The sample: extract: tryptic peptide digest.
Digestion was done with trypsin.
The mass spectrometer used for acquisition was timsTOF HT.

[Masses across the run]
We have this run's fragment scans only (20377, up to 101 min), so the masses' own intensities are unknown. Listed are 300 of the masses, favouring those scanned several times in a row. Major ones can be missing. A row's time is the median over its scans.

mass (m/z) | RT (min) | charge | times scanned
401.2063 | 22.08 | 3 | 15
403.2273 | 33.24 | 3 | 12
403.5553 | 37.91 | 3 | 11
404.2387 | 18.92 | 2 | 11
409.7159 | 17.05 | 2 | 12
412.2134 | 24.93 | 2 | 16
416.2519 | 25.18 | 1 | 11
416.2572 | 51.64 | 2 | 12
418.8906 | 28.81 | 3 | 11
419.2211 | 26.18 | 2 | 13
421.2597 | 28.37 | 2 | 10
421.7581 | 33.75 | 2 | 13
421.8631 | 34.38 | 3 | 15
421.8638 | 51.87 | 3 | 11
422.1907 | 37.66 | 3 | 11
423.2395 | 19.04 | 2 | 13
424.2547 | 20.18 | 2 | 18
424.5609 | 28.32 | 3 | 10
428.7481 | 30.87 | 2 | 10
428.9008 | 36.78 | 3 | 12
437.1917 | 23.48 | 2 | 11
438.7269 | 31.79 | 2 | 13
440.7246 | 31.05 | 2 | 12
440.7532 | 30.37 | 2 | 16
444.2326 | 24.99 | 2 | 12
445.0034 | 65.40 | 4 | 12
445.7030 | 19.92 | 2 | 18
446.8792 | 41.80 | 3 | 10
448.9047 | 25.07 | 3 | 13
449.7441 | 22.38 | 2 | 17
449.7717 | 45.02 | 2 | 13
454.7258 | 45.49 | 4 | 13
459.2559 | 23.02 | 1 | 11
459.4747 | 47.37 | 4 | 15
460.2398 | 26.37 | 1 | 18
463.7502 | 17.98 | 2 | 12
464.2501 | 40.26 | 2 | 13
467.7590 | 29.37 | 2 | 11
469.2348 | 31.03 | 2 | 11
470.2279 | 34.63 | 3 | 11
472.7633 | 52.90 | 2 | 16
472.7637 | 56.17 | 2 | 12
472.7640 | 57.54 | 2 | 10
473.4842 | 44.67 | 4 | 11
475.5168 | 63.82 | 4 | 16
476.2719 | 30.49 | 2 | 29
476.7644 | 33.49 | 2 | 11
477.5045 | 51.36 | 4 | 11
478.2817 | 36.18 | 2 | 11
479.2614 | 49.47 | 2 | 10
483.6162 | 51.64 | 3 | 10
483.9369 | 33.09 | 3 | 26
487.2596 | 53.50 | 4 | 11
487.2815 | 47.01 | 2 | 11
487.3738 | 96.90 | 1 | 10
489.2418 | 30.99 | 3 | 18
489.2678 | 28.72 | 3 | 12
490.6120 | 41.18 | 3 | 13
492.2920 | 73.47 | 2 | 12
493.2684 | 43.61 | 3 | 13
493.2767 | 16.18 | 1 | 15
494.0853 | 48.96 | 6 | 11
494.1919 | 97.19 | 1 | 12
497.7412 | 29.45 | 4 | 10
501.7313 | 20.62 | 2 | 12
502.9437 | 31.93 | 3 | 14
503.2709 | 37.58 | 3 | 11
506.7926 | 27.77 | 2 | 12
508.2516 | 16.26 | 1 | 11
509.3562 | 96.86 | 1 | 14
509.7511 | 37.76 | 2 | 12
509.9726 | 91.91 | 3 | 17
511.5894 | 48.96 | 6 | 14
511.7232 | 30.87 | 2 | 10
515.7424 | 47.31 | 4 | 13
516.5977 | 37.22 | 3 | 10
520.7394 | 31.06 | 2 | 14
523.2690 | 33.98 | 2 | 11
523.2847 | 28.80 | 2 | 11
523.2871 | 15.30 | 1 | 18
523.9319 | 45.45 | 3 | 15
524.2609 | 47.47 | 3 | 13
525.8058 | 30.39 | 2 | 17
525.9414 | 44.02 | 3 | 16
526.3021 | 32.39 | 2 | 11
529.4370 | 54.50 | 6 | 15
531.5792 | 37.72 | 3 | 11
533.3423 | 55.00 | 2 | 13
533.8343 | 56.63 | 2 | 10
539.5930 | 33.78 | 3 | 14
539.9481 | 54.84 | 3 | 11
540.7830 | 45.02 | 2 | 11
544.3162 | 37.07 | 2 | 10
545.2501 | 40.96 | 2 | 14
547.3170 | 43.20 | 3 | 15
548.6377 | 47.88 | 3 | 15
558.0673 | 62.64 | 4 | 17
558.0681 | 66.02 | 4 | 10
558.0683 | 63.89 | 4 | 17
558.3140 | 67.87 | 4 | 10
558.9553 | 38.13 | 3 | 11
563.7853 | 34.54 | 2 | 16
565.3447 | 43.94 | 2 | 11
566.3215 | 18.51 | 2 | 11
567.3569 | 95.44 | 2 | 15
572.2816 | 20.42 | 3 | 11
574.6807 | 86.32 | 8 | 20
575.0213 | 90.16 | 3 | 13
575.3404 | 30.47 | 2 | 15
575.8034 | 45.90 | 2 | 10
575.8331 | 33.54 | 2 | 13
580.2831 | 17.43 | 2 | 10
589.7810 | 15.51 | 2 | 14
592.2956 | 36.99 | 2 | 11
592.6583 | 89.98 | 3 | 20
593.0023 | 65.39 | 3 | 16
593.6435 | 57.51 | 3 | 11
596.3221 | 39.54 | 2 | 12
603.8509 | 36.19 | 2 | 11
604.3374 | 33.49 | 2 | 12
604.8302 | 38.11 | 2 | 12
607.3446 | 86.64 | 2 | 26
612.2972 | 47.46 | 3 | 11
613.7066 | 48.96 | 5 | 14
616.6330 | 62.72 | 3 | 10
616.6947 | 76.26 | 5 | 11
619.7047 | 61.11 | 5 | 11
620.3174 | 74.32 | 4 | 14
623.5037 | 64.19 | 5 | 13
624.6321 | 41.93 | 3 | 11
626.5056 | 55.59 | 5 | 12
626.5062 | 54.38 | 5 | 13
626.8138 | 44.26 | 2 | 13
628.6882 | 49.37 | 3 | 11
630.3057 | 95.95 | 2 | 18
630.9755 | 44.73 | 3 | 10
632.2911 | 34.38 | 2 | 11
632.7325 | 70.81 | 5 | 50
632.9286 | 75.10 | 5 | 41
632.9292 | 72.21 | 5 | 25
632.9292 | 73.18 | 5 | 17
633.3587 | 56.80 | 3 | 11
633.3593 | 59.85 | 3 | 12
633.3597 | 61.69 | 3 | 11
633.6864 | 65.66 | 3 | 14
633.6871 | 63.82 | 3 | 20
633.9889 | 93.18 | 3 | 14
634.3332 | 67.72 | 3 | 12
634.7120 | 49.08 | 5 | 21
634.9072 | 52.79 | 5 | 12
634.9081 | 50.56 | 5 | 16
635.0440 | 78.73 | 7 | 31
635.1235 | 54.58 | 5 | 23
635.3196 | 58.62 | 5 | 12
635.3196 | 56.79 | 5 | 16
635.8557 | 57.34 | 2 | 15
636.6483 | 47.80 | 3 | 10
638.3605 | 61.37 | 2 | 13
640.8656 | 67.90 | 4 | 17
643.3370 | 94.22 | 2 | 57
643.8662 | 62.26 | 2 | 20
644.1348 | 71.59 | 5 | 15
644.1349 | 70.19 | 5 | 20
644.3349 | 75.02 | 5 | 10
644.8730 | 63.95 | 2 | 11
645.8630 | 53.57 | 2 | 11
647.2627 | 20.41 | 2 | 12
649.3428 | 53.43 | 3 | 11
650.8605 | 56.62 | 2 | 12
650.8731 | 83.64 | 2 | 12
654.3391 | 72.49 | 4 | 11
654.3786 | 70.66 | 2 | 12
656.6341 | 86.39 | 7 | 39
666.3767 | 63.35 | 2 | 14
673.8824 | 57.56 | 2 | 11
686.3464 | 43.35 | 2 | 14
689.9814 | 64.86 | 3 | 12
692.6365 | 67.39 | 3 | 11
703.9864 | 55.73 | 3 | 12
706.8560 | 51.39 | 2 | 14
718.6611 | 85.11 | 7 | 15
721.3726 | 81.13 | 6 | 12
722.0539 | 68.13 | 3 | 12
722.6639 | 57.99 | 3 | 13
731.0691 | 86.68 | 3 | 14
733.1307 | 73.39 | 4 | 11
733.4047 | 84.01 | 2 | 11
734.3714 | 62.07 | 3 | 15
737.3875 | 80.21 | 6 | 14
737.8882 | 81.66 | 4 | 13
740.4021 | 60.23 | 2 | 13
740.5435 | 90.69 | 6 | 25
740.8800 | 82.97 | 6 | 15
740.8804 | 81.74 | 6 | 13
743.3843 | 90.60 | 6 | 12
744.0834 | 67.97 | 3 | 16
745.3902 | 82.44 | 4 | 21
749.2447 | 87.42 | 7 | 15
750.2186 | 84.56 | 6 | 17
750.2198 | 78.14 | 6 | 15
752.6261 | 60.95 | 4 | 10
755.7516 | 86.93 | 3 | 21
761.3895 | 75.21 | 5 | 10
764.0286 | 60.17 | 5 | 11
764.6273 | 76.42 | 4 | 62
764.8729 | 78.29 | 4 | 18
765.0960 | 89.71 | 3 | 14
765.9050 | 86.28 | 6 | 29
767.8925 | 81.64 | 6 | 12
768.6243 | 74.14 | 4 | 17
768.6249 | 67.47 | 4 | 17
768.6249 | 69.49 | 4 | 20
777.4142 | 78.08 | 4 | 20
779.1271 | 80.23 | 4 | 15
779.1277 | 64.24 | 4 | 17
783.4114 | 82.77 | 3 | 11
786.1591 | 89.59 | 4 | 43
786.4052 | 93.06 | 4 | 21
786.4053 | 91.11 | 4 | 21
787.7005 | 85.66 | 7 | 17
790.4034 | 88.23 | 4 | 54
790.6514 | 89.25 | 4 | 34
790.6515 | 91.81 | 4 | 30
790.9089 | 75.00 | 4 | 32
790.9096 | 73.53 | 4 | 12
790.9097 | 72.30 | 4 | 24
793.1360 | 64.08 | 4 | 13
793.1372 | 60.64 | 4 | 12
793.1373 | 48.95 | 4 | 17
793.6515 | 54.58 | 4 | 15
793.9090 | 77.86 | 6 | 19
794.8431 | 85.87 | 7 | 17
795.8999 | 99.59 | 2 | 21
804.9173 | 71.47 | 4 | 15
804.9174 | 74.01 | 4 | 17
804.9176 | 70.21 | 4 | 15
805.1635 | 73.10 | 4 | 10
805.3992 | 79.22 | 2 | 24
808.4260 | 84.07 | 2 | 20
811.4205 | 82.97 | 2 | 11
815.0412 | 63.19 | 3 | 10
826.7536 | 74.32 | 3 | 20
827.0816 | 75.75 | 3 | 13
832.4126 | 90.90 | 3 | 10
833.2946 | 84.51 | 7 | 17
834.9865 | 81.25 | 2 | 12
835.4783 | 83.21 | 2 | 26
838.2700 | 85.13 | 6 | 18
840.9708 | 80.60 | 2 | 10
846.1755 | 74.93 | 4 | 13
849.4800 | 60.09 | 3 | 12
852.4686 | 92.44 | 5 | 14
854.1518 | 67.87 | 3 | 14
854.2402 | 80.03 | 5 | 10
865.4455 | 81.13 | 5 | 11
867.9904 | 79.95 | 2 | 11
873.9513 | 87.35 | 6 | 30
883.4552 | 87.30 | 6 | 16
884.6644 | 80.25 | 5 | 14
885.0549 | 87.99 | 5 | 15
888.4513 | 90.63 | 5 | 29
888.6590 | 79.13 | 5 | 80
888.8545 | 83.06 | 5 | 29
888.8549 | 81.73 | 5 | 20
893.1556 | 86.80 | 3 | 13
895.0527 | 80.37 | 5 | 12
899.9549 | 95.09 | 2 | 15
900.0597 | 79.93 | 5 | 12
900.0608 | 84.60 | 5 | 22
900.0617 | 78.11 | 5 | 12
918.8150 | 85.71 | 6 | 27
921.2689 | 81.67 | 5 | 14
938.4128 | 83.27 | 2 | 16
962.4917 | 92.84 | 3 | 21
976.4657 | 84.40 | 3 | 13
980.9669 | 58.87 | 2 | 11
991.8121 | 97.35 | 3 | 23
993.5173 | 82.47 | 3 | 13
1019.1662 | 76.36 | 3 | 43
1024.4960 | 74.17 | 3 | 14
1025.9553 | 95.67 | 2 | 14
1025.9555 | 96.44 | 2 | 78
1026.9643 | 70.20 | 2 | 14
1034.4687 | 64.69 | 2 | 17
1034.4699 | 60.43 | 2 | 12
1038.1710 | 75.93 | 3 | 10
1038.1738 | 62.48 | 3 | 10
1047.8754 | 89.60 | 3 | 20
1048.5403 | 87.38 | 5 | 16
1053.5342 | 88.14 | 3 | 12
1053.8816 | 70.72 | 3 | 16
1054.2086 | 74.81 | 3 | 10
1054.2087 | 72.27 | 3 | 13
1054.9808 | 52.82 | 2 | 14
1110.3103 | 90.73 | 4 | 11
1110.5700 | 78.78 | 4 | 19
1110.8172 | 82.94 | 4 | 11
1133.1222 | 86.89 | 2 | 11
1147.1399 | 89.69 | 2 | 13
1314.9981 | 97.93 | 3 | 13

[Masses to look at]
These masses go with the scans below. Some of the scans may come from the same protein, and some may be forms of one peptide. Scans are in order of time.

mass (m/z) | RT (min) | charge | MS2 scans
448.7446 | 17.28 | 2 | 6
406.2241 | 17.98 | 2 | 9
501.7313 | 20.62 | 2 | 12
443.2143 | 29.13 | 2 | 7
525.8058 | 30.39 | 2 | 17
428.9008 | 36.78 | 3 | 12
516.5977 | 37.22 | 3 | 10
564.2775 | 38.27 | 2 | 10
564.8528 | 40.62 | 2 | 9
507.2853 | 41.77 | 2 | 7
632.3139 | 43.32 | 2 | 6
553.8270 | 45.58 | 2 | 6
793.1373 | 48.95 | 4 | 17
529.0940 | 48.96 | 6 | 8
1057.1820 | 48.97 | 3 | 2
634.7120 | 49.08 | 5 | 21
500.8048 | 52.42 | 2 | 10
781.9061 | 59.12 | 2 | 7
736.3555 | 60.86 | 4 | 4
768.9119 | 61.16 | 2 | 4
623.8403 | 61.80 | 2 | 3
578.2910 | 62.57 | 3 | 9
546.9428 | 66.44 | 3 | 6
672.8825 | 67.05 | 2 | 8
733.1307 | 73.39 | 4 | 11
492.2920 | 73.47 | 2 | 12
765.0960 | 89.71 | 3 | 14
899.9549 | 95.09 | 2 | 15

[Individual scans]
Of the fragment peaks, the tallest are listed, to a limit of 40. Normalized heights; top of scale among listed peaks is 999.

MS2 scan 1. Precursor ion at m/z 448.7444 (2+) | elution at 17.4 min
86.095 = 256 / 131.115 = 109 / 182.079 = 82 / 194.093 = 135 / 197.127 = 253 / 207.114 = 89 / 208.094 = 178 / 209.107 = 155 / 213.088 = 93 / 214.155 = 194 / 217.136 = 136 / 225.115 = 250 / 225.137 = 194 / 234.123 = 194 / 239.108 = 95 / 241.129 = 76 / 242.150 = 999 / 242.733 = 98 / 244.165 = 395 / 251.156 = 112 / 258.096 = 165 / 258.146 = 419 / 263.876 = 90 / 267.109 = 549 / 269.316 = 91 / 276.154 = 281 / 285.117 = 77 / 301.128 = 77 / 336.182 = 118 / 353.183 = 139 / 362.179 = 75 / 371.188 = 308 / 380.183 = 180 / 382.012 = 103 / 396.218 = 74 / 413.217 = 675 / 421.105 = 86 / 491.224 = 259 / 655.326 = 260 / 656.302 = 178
Shortlist: {"LQELHEK": "75%"}
Source protein: Apolipoprotein A-I (APOA1, A0ABI7YH13), if the peptide is right
Ions assigned:
86.095	L/I immonium
214.155	a2+
242.150	b2+
258.146	y2-H2O+
276.154	y2+
353.183	b3-H2O+
371.188	b3+
413.217	y3+

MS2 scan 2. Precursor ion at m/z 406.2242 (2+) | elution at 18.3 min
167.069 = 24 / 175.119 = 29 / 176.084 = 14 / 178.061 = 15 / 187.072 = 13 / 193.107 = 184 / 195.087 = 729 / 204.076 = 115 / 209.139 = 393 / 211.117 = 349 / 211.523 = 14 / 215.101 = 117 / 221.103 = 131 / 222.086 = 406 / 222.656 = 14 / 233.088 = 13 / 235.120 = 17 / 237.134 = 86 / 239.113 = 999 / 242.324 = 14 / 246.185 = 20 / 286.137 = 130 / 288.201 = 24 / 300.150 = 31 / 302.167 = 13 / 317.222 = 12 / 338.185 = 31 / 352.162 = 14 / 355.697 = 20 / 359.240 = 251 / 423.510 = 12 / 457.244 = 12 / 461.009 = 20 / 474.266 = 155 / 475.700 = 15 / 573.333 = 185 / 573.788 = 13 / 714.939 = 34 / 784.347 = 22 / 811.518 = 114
Shortlist: {"THVDALR": "99%"}
Source protein: Apolipoprotein A-I (APOA1, A0ABI7YH13)
Ions assigned:
175.119	y1+
187.072	int DA
209.139	int HV-CO
211.117	a2+
215.101	int VD
221.103	b2-H2O+
237.134	int HV
239.113	b2+
286.137	int VDA
288.201	y2+
338.185	b3+
352.162	int HVD
355.697	y6++
359.240	y3+
457.244	y4-NH3+
474.266	y4+
573.333	y5+

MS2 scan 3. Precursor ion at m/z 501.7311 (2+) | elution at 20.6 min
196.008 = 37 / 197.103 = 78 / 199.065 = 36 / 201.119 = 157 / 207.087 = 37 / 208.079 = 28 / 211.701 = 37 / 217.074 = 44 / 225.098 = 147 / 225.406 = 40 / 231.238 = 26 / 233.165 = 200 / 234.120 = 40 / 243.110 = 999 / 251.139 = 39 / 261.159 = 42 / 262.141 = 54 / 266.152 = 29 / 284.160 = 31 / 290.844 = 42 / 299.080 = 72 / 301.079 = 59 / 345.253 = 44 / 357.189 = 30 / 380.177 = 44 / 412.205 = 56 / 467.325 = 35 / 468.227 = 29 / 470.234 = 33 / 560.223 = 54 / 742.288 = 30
Shortlist: unknown

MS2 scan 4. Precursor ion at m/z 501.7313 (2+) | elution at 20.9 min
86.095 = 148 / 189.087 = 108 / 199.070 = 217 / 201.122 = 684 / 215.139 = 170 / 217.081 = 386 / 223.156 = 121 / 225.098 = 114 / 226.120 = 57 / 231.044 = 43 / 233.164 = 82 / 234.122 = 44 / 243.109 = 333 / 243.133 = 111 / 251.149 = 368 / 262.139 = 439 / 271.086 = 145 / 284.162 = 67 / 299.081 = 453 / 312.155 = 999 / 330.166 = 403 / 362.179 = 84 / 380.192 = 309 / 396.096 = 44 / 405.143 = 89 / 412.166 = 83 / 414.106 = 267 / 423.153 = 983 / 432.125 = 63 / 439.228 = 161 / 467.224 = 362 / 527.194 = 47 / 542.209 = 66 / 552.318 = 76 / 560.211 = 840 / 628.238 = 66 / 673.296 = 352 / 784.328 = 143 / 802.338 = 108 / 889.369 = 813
Shortlist: unidentified

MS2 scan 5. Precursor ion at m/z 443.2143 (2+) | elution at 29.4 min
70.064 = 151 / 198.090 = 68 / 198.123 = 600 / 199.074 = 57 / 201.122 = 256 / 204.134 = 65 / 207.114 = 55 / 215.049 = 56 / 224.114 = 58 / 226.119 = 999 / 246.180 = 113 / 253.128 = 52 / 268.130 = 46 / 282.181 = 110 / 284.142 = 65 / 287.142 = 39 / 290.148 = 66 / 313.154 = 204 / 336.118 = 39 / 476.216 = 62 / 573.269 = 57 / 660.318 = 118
Shortlist: {"PQSPWDR": "85%"}
Source protein: Apolipoprotein A-I (APOA1, A0ABI7YH13)
Ions assigned:
70.064	P immonium
198.123	a2+
226.119	b2+
284.142	int PW
287.142	y4++
290.148	y2+
313.154	b3+
476.216	y3+
573.269	y4+
660.318	y5+

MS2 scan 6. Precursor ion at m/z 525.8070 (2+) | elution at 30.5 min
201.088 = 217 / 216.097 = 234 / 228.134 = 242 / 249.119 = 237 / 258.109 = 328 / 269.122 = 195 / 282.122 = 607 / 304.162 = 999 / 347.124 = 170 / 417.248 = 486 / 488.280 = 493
Shortlist: no peptide assigned

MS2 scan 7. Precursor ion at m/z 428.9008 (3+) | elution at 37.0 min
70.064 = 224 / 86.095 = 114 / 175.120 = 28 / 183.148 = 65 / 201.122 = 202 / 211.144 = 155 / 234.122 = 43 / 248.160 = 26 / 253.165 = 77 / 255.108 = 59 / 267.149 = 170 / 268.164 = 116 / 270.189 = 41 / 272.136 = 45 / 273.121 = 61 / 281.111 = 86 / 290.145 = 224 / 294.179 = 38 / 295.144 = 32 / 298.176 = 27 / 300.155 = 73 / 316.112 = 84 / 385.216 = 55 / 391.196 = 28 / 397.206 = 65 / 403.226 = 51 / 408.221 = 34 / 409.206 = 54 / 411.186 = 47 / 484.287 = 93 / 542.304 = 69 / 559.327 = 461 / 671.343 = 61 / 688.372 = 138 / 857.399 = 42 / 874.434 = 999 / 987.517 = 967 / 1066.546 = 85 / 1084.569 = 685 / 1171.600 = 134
Shortlist: {"LSPLGEELRDR": "99%"}
Source protein: Apolipoprotein A-I (APOA1, A0ABI7YH13)
Ions assigned:
70.064	P immonium
86.095	L/I immonium
175.120	y1+
183.148	int PL-CO
201.122	b2+
211.144	int PL
268.164	int PLG
270.189	int LR
272.136	y2-H2O+
273.121	y2-NH3+
290.145	y2+
298.176	b3+
300.155	int LGE
316.112	int GEE
385.216	int LRD
397.206	int PLGE
409.206	y6++
542.304	y4-NH3+
559.327	y4+
671.343	y5-NH3+
688.372	y5+
857.399	y7-NH3+
874.434	y7+
987.517	y8+
1066.546	y9-H2O+
1084.569	y9+
1171.600	y10+

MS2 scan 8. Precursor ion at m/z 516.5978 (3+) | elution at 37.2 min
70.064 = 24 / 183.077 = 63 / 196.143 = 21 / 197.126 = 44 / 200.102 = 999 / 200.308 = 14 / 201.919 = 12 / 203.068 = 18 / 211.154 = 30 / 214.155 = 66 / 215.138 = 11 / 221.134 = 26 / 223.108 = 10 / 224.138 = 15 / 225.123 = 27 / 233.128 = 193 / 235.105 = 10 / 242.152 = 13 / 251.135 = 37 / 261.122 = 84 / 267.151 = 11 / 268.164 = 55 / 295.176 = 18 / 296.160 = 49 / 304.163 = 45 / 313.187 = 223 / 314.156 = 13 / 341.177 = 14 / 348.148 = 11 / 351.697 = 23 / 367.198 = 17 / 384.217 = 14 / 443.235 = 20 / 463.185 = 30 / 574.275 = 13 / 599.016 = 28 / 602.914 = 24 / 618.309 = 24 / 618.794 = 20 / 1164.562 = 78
Shortlist: {"AQLAPYSDELRER": "90%"}
Source protein: Apolipoprotein A-I (APOA1, A0ABI7YH13)
Ions assigned:
70.064	P immonium
183.077	b2-NH3+
200.102	b2+
214.155	int QL-CO
233.128	int PY-CO
242.152	int QL
261.122	int PY
295.176	b3-H2O+
296.160	b3-NH3+
304.163	y2+
313.187	b3+
351.697	y5++
367.198	b4-NH3+
443.235	y3-NH3+
463.185	int PYSD
574.275	y9-NH3++
618.309	y10++
1164.562	y9+

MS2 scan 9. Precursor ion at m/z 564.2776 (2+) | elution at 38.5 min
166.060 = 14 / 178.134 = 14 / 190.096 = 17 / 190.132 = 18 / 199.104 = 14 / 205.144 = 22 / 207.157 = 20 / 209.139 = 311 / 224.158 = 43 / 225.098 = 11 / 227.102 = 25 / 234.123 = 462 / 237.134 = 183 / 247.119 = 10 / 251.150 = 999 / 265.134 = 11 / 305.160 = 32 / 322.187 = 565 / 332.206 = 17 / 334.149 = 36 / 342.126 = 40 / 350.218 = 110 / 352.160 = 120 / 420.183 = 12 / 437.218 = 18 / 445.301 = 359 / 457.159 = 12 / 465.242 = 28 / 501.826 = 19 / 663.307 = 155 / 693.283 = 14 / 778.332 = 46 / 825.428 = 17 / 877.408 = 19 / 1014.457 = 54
Shortlist: {"LHVDNASESR": "90%"}
Source protein: Guanylate cyclase (A0A8D1U9G8, Sus scrofa)
Ions assigned:
251.150	b2+
332.206	b3-H2O+
350.218	b3+
352.160	int HVD
465.242	b4+
663.307	y6+
778.332	y7+
877.408	y8+
1014.457	y9+

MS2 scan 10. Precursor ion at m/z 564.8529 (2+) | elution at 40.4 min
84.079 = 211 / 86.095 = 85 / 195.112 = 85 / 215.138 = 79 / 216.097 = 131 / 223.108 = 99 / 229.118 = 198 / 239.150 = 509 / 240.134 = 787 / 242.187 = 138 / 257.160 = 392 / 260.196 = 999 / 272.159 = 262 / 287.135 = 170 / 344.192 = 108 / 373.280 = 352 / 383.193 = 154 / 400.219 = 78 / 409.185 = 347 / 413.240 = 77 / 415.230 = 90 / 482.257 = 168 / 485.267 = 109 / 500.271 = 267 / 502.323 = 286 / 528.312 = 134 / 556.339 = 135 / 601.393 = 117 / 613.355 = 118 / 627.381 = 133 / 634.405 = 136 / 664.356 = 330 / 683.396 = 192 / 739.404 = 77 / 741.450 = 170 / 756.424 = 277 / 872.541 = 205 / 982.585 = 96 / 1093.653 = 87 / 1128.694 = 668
Shortlist: {"KQSALVELLK": "99%"}
Source protein: Albumin (ALB, P49064)
Ions assigned:
84.079	K-NH3 immonium
86.095	L/I immonium
216.097	int QS
229.118	int VE
239.150	b2-H2O+
240.134	b2-NH3+
242.187	y2-H2O+
257.160	b2+
260.196	y2+
272.159	int SAL
287.135	int QSA
344.192	b3+
373.280	y3+
400.219	int QSAL
413.240	int ALVE
415.230	b4+
502.323	y4+
528.312	b5+
556.339	precursor-NH3++
601.393	y5+
627.381	b6+
756.424	b7+
872.541	y8+
982.585	b9+
1128.694	precursor+

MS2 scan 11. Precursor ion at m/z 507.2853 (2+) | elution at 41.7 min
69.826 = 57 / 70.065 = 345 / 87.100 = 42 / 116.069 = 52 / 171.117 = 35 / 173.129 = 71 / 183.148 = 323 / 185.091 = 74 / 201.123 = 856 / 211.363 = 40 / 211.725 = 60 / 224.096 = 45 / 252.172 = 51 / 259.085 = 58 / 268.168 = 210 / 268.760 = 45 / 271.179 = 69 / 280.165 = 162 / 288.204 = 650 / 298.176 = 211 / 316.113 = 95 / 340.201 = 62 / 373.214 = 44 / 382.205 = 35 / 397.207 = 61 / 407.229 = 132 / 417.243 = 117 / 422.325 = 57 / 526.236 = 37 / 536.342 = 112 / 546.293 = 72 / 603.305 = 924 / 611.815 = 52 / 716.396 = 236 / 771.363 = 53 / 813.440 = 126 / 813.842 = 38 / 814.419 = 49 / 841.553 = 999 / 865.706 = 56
Relative to scan 7, this peptide measures about 271.12 Da lighter. Recurring here: scan 7's b2+ and b3+. Moved by the same mass: that scan's y4+ to 288.204 (y2+ here), y5+ to 417.243 (y3+ here), y7+ to 603.305 (y5+ here), y8+ to 716.396 (y6+ here), y9+ to 813.440 (y7+ here).
Shortlist: {"LSPLGEELR": "99%"}
Source protein: Apolipoprotein A-I (APOA1, A0ABI7YH13)
Ions assigned:
70.065	P immonium
173.129	a2+
185.091	int SP
201.123	b2+
268.168	int PLG
271.179	y2-NH3+
280.165	b3-H2O+
288.204	y2+
298.176	b3+
316.113	int GEE
397.207	int PLGE
407.229	y7++
417.243	y3+
546.293	y4+
603.305	y5+
716.396	y6+
813.440	y7+

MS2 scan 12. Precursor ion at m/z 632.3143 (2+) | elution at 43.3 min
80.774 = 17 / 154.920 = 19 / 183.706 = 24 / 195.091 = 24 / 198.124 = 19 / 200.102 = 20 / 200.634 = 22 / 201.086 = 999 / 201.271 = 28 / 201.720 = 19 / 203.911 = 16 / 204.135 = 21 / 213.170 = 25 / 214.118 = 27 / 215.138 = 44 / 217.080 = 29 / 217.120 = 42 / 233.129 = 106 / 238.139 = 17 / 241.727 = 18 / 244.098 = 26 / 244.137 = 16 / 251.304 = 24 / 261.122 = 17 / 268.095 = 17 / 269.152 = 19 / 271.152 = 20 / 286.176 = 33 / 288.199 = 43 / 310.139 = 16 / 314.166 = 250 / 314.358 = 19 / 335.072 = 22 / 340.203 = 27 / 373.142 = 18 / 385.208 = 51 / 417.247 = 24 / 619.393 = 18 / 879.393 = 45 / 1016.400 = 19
Shortlist: {"AQ(deam)LAPYSDELR": "95%"}
Source protein: Apolipoprotein A-I (APOA1, A0ABI7YH13)
Ions assigned:
201.086	b2+
233.129	int PY-CO
261.122	int PY
286.176	a3+
288.199	y2+
314.166	b3+
385.208	b4+
417.247	y3+

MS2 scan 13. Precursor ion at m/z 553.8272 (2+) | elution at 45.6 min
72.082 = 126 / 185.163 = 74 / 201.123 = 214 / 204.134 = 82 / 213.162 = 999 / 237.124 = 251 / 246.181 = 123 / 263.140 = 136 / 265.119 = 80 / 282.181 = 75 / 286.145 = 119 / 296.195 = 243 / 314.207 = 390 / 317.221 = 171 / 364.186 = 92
Shortlist: {"LVTVYVDAVK": "40%"}
Source protein: Apolipoprotein A-I (APOA1, A0ABI7YH13), if the peptide is right
Ions assigned:
72.082	V immonium
185.163	a2+
201.123	int VT
213.162	b2+
246.181	y2+
263.140	int VY
296.195	b3-H2O+
314.207	b3+
317.221	y3+
364.186	int TVY

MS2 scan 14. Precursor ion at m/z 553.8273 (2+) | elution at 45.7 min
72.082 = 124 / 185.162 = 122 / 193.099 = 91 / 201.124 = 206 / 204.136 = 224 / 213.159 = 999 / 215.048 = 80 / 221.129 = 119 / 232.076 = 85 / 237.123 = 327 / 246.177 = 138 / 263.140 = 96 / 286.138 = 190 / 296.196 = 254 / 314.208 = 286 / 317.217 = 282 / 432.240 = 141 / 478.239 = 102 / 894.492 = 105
Shortlist: {"LVTVYVDAVK": "99%"}
Source protein: Apolipoprotein A-I (APOA1, A0ABI7YH13)
Ions assigned:
72.082	V immonium
185.162	a2+
201.124	int VT
213.159	b2+
246.177	y2+
263.140	int VY
286.138	int VDA
296.196	b3-H2O+
314.208	b3+
317.217	y3+
432.240	y4+
894.492	y8+

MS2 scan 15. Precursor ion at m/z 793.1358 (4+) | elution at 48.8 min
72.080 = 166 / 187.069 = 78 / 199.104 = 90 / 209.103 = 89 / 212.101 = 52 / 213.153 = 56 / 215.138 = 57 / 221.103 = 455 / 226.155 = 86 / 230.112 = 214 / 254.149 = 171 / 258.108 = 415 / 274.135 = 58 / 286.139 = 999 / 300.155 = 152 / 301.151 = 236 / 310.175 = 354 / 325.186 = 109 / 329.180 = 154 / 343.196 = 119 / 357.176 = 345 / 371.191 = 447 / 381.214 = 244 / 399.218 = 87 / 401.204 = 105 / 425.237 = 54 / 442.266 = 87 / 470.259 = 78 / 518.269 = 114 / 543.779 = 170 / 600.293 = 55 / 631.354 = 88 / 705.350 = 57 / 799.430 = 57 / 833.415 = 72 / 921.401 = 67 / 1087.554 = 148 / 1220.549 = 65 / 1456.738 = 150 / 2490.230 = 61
Shortlist: unknown

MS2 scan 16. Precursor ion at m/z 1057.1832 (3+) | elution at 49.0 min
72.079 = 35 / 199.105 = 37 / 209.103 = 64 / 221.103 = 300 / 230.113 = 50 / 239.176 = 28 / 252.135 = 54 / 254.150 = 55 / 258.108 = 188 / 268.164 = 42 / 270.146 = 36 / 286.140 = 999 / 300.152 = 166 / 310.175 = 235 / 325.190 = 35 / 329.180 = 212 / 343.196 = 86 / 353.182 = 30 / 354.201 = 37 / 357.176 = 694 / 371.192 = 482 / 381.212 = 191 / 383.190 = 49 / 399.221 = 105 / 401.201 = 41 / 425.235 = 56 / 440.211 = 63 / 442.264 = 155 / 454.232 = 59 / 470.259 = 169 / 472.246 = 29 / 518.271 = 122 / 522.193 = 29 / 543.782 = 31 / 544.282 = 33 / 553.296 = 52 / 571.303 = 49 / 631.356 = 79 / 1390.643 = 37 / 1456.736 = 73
Shortlist: {"DLGALTC(cam)TARNRHGTQAC(cam)SVTLELAEAPR via the M+1 peak": "30%"}
Ions assigned:
72.079	V immonium
286.140	b3+
329.180	a4+
343.196	int GALT
357.176	b4+
442.264	a5+
454.232	y4-H2O+
470.259	b5+
472.246	y4+
553.296	b6-H2O+
571.303	b6+

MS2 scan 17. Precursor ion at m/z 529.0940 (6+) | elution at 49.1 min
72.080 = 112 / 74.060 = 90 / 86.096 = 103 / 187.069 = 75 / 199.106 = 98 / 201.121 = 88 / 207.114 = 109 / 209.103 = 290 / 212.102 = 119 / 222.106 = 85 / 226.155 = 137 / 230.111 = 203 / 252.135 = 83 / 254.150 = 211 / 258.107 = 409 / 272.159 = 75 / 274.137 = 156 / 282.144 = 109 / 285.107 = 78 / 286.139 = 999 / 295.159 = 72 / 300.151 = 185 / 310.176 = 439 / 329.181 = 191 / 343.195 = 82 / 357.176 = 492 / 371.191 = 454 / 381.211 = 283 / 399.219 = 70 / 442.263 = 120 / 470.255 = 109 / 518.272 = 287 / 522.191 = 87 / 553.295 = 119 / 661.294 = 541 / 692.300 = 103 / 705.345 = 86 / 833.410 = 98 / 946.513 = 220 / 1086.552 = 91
Shortlist: unassigned

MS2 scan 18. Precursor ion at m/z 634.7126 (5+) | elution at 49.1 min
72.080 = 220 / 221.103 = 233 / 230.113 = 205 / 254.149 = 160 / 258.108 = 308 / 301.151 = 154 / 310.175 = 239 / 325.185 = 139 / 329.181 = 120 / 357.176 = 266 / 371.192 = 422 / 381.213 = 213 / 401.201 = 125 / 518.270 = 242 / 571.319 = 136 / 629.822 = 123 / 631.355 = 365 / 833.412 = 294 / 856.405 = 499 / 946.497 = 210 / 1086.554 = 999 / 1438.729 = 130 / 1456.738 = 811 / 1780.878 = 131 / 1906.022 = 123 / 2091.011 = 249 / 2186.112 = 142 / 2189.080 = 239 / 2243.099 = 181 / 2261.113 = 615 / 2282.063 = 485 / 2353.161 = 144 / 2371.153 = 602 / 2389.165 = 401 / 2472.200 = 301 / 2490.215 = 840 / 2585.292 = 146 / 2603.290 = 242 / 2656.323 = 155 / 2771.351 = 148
Shortlist: {"(cam)-EGPLGPPGAPGFGGLPGDRGDPGDTGVPGPVGMK": "30%"}
Source protein: Collagen type IV alpha 2 chain (COL4A2, A0A8D0V5T4, Sus scrofa), if the peptide is right
Ions assigned:
72.080	V immonium
833.412	b9+
856.405	y18++

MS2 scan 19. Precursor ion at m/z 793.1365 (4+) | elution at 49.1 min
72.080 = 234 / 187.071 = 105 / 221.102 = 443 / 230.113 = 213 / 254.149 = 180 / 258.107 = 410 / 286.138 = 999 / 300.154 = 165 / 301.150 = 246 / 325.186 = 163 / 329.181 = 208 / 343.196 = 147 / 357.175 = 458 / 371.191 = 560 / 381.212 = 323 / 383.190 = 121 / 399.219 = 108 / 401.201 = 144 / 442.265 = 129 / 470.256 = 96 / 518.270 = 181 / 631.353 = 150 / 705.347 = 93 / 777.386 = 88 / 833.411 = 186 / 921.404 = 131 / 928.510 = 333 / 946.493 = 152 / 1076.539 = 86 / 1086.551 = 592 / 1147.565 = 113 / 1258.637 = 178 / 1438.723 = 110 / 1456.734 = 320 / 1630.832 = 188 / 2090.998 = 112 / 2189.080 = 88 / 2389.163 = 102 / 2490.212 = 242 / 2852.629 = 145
Shortlist: no peptide assigned

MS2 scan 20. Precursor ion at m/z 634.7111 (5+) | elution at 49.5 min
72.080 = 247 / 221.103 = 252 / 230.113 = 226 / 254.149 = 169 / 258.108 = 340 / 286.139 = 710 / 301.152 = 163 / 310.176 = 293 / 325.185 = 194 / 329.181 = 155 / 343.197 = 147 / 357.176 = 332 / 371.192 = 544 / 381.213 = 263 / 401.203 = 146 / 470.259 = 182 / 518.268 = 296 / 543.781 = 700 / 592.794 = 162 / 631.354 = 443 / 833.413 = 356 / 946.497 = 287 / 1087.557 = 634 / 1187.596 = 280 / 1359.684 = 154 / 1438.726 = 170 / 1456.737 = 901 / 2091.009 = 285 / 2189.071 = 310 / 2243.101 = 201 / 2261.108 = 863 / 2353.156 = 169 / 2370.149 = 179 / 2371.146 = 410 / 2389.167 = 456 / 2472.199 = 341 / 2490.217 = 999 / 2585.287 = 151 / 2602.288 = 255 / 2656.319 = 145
Shortlist: unidentified

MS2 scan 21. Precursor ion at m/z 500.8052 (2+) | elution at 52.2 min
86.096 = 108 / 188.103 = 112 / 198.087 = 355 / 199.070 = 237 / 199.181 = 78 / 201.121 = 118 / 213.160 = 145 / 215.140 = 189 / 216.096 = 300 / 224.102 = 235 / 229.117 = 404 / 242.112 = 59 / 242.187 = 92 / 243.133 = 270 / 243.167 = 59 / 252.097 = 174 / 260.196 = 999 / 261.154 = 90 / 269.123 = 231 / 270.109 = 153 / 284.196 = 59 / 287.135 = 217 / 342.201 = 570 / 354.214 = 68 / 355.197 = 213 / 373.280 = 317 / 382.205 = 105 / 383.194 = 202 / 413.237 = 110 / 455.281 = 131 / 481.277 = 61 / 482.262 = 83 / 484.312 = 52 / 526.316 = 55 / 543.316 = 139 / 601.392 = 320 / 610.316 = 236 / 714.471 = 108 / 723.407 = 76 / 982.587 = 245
Against scan 10, the neutral mass is about 128.10 Da lighter. The peaks in common include that scan's y2+, y3+ and y5+. Moved by the same mass: that scan's b3+ to 216.096 (b2+ here), b4+ to 287.135 (b3+ here).
Shortlist: {"QSALVELLK": "99%"}
Source protein: Albumin (ALB, P49064)
Ions assigned:
86.096	L/I immonium
188.103	a2+
198.087	b2-H2O+
199.070	b2-NH3+
201.121	int VE-CO
213.160	int LV
215.140	int EL-CO
216.096	b2+
229.117	int VE
242.187	y2-H2O+
243.133	int EL
243.167	y2-NH3+
260.196	y2+
269.123	b3-H2O+
270.109	b3-NH3+
284.196	int ALV
287.135	b3+
342.201	int LVE
373.280	y3+
382.205	b4-H2O+
383.194	b4-NH3+
413.237	int ALVE
481.277	b5-H2O+
482.262	b5-NH3+
484.312	y4-H2O+
601.392	y5+
610.316	b6-H2O+
714.471	y6+
723.407	b7-H2O+

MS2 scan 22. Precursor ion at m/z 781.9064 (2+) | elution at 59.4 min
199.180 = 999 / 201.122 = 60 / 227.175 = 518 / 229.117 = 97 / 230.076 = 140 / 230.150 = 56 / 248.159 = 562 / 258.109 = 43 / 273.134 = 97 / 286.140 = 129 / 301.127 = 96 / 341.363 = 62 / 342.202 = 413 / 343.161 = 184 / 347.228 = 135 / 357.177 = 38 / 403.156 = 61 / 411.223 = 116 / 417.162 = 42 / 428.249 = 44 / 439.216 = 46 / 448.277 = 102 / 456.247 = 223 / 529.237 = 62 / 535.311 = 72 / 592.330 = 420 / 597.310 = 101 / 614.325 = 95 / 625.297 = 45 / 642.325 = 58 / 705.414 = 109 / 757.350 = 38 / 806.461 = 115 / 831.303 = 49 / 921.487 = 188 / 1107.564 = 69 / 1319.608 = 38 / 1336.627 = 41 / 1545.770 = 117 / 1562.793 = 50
Shortlist: {"LLDNWDTLGSTVTK": "99%"}
Source protein: Apolipoprotein A-I (APOA1, A0ABI7YH13)
Ions assigned:
199.180	a2+
201.122	int TV
227.175	b2+
229.117	int LD
230.076	int DN
230.150	y2-H2O+
248.159	y2+
273.134	int NW-CO
301.127	int NW
342.202	b3+
343.161	int LDN
347.228	y3+
428.249	a4+
439.216	b4-NH3+
448.277	y4+
456.247	b4+
529.237	int LDNW
535.311	y5+
592.330	y6+
614.325	a5+
625.297	b5-NH3+
642.325	b5+
705.414	y7+
757.350	b6+
806.461	y8+
921.487	y9+
1107.564	y10+
1319.608	y12-NH3+
1336.627	y12+

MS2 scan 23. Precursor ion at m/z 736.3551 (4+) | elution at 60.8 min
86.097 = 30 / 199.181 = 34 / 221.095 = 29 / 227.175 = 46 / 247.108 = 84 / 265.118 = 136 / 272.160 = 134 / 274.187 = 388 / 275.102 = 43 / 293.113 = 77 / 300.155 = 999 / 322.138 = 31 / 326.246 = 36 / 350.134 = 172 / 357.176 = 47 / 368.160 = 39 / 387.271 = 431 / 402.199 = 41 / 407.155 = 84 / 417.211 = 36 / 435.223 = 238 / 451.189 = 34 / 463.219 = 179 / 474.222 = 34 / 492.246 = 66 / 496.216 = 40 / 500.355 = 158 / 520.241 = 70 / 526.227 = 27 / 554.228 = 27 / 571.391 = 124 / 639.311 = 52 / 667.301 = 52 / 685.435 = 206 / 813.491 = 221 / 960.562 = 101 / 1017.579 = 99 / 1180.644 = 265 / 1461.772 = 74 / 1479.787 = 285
Shortlist: unassigned

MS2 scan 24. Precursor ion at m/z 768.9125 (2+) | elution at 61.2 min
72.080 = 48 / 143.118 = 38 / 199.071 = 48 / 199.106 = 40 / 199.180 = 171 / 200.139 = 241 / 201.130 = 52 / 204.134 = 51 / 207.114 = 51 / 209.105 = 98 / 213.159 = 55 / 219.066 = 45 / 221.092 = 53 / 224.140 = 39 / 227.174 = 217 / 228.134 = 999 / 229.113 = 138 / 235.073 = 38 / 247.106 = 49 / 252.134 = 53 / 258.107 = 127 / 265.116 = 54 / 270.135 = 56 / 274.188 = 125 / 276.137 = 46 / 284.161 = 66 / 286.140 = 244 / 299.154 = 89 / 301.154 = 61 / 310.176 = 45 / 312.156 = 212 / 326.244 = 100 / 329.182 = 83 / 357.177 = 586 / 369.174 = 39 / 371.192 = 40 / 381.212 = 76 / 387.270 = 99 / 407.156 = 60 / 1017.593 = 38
Shortlist: {"(cam)-LGEYGFQNALLVR": "15%", "(cam)-LGEYGFQNALIVR": "15%"}
The I/L forms fit the peaks equally well.
Source protein: Albumin (ALB, P49064), if the peptide is right
Ions assigned (top candidate):
72.080	V immonium
143.118	a1+
199.180	int LL-CO
200.139	a2+
213.159	int LV
221.092	int YG
227.174	int LL
228.134	b2+
274.188	y2+
326.244	int LLV
329.182	a3+
357.177	b3+
387.270	y3+
407.156	int GEYG
1017.593	y9+

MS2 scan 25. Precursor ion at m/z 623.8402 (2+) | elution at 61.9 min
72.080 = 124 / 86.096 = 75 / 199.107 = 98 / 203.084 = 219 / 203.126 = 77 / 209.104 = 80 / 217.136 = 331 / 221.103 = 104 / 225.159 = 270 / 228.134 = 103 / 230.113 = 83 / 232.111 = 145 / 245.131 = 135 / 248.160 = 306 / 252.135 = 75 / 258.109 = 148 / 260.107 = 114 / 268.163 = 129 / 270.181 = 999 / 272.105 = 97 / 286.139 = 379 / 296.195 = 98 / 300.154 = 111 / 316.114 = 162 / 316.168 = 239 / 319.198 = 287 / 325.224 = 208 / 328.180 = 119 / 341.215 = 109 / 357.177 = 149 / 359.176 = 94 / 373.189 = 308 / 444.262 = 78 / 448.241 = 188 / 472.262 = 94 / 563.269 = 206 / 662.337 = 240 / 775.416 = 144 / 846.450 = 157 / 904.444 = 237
Shortlist: {"VGLMAIVDEATK": "99%"}
Source protein: Apolipoprotein A-I (APOA1, A0ABI7YH13)
Ions assigned:
72.080	V immonium
86.096	L/I immonium
248.160	y2+
270.181	b3+
316.114	int DEA
316.168	int LMA
319.198	y3+
373.189	int GLMA
444.262	a5+
448.241	y4+
472.262	b5+
563.269	y5+
662.337	y6+
775.416	y7+
846.450	y8+

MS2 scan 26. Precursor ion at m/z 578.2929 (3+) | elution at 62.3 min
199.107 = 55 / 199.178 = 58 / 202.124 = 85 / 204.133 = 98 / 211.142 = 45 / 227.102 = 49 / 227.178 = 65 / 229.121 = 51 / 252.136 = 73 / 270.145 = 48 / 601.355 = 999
Shortlist: unidentified

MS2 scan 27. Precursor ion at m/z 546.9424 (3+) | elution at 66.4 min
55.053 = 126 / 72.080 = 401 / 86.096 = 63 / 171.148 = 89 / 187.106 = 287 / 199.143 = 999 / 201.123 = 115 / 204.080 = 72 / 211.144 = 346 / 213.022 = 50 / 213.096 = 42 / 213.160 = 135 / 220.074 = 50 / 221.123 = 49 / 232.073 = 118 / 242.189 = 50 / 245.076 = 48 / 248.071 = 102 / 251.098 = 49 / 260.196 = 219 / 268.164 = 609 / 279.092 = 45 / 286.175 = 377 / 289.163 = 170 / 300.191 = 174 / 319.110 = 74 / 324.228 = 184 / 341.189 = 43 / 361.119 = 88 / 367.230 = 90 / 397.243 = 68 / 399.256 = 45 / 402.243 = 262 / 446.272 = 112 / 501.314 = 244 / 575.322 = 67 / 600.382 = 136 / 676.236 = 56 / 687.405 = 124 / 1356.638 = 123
Shortlist: {"LSC(cam)AEDYLSVVLNR": "90%"}
Source protein: Albumin (ALB, P49064)
Ions assigned:
72.080	V immonium
86.096	L/I immonium
201.123	b2+
268.164	int SVV-H2O
286.175	int SVV
289.163	y2+
300.191	int LSV
361.119	int C(cam)AE
399.256	int LSVV
402.243	y3+
501.314	y4+
600.382	y5+
687.405	y6+

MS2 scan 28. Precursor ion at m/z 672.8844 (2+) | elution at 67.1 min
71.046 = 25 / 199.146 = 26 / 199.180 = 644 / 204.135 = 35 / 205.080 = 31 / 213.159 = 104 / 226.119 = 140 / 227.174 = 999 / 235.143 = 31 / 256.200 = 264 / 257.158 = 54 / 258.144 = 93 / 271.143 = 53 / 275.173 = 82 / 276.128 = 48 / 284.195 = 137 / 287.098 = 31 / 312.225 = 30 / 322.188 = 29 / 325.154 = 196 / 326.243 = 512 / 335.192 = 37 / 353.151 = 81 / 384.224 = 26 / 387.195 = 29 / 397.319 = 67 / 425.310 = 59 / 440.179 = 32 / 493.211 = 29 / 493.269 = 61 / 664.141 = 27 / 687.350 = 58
Shortlist: no reliable match

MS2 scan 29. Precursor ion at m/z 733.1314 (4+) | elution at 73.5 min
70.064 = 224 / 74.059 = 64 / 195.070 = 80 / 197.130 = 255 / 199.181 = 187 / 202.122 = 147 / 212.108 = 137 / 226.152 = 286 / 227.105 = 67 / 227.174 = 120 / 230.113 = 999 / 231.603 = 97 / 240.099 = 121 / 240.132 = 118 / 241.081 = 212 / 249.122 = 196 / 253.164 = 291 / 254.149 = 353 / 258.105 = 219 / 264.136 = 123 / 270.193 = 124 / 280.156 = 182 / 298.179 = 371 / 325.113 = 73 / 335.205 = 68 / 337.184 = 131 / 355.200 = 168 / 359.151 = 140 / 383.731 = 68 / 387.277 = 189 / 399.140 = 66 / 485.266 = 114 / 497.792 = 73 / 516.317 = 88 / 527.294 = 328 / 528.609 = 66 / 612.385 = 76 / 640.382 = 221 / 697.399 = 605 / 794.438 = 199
Shortlist: {"LREQIGPVTQEFWDNLEKETEVLR": "90%"}
Source protein: Apolipoprotein A-I (APOA1, A0ABI7YH13)
Ions assigned:
70.064	P immonium
253.164	b2-NH3+
254.149	int GPV
270.193	b2+
298.179	int PVT
355.200	int GPVT
387.277	y3+
497.792	b9++
516.317	y4+
527.294	b4+
612.385	a5+
640.382	b5+
697.399	b6+
794.438	b7+

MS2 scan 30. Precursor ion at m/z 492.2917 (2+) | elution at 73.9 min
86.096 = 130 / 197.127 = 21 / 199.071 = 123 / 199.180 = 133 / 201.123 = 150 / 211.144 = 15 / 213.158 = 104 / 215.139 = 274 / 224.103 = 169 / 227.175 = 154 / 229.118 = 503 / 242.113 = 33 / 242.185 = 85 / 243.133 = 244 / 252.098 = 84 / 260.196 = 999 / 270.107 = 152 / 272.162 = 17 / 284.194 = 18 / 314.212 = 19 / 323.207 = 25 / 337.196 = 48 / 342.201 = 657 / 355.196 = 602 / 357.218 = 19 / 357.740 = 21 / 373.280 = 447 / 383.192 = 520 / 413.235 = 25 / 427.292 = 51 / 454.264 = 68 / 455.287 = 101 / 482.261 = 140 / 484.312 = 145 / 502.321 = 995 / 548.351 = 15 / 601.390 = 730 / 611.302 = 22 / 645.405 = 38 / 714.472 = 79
Relative to scan 21, the neutral mass is about 17.03 Da lighter. Shared peaks include scan 21's y2+, y3+, y5+ and y6+. Moved by the same mass: scan 21's b2+ to 199.071, b3+ to 270.107.
Shortlist: {"(pyro)-QSALVELLK": "99%"}
Source protein: Albumin (ALB, P49064)
Ions assigned:
86.096	L/I immonium
199.071	b2+
199.180	int LL-CO
201.123	int VE-CO
213.158	int LV
215.139	int EL-CO
227.175	int LL
229.118	int VE
242.113	a3+
242.185	y2-H2O+
243.133	int EL
252.098	b3-H2O+
260.196	y2+
270.107	b3+
272.162	int SAL
284.194	int ALV
342.201	int LVE
355.196	a4+
357.740	y6++
373.280	y3+
383.192	b4+
413.235	int ALVE
454.264	a5+
455.287	int LVEL
482.261	b5+
484.312	y4-H2O+
502.321	y4+
601.390	y5+
611.302	b6+
714.472	y6+

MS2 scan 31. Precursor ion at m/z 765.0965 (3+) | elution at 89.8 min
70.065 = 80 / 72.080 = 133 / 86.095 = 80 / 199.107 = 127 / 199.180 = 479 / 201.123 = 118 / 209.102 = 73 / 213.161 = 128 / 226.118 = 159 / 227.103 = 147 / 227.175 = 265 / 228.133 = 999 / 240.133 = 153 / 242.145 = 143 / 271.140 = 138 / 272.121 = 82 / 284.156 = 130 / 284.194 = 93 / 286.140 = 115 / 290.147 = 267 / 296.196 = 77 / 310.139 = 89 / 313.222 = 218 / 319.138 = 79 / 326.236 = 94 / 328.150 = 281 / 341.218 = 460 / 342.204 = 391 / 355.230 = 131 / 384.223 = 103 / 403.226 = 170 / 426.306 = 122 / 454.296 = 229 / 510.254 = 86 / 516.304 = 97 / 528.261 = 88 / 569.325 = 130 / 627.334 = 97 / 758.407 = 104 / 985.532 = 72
Shortlist: no confident match

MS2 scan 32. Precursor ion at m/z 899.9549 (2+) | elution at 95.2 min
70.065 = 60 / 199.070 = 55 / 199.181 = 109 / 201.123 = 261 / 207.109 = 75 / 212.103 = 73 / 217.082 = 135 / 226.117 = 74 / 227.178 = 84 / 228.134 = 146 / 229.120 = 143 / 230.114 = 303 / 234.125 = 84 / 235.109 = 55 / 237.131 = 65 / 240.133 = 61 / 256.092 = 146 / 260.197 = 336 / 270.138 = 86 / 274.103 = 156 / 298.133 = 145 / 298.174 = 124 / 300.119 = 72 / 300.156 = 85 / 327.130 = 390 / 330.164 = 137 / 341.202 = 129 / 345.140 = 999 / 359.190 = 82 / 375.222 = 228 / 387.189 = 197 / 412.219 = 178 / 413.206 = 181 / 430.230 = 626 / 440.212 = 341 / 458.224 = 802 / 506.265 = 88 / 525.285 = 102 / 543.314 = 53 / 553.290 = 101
Shortlist: {"AGTDLLNFLSNFMDLK": "90%"}
Source protein: Apolipoprotein A-II (APOA2, E2RAK7, Canis lupus)
Ions assigned:
199.070	int TD-H2O
201.123	int LS
212.103	b3-H2O+
217.082	int TD
228.134	int LN
229.120	int DL
230.114	b3+
256.092	int GTD-H2O
260.197	y2+
274.103	int GTD
327.130	b4-H2O+
330.164	int TDL
345.140	b4+
375.222	y3+
387.189	int GTDL
430.230	a5+
440.212	b5-H2O+
458.224	b5+
506.265	y4+

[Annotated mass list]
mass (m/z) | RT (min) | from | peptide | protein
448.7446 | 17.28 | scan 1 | LQELHEK (uncertain) | APOA1, if the peptide is right
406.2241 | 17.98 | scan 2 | THVDALR | APOA1
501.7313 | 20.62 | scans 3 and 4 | not assigned | -
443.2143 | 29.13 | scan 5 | PQSPWDR | APOA1
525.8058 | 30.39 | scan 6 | not assigned | -
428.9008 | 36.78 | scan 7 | LSPLGEELRDR | APOA1
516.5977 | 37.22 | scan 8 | AQLAPYSDELRER | APOA1
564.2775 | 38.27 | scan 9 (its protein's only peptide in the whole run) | LHVDNASESR | Guanylate cyclase (A0A8D1U9G8) (rests on one peptide)
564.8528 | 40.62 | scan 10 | KQSALVELLK | ALB
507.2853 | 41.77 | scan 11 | LSPLGEELR | APOA1
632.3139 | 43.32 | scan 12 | AQ(deam)LAPYSDELR | APOA1
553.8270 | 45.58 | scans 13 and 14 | LVTVYVDAVK | APOA1
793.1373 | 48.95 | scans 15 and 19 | not assigned | -
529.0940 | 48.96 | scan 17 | not assigned | -
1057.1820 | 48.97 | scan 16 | DLGALTC(cam)TARNRHGTQAC(cam)SVTLELAEAPR via the M+1 peak (only a guess) | -
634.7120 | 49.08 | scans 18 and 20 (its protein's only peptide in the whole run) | (cam)-EGPLGPPGAPGFGGLPGDRGDPGDTGVPGPVGMK (only a guess) | COL4A2, if the peptide is right (rests on one peptide)
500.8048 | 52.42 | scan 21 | QSALVELLK | ALB
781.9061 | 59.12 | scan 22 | LLDNWDTLGSTVTK | APOA1
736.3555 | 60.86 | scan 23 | not assigned | -
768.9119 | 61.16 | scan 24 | (cam)-LGEYGFQNALLVR (only a guess) | ALB, if the peptide is right
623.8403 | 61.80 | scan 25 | VGLMAIVDEATK | APOA1
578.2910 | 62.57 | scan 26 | not assigned | -
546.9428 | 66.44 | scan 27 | LSC(cam)AEDYLSVVLNR | ALB
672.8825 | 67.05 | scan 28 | not assigned | -
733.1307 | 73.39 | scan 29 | LREQIGPVTQEFWDNLEKETEVLR | APOA1
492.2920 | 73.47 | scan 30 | (pyro)-QSALVELLK | ALB
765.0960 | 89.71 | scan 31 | not assigned | -
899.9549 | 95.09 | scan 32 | AGTDLLNFLSNFMDLK | APOA2

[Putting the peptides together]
- Scans 2, 5, 7, 8, 11, 12, 14, 22, 25 and 29: 10 peptides of Apolipoprotein A-I (APOA1, A0ABI7YH13). These scans cover residues 77-83, 87-96, 119-156, 214-224, 227-246 and 300-311 of its 316 residues. Scans 1 and 13 may belong here too.
- Scans 10, 21, 27 and 30: 3 peptides of Albumin (ALB, P49064). These scans cover residues 470-483 and 549-558 of its 608 residues. Scan 24 may belong here too.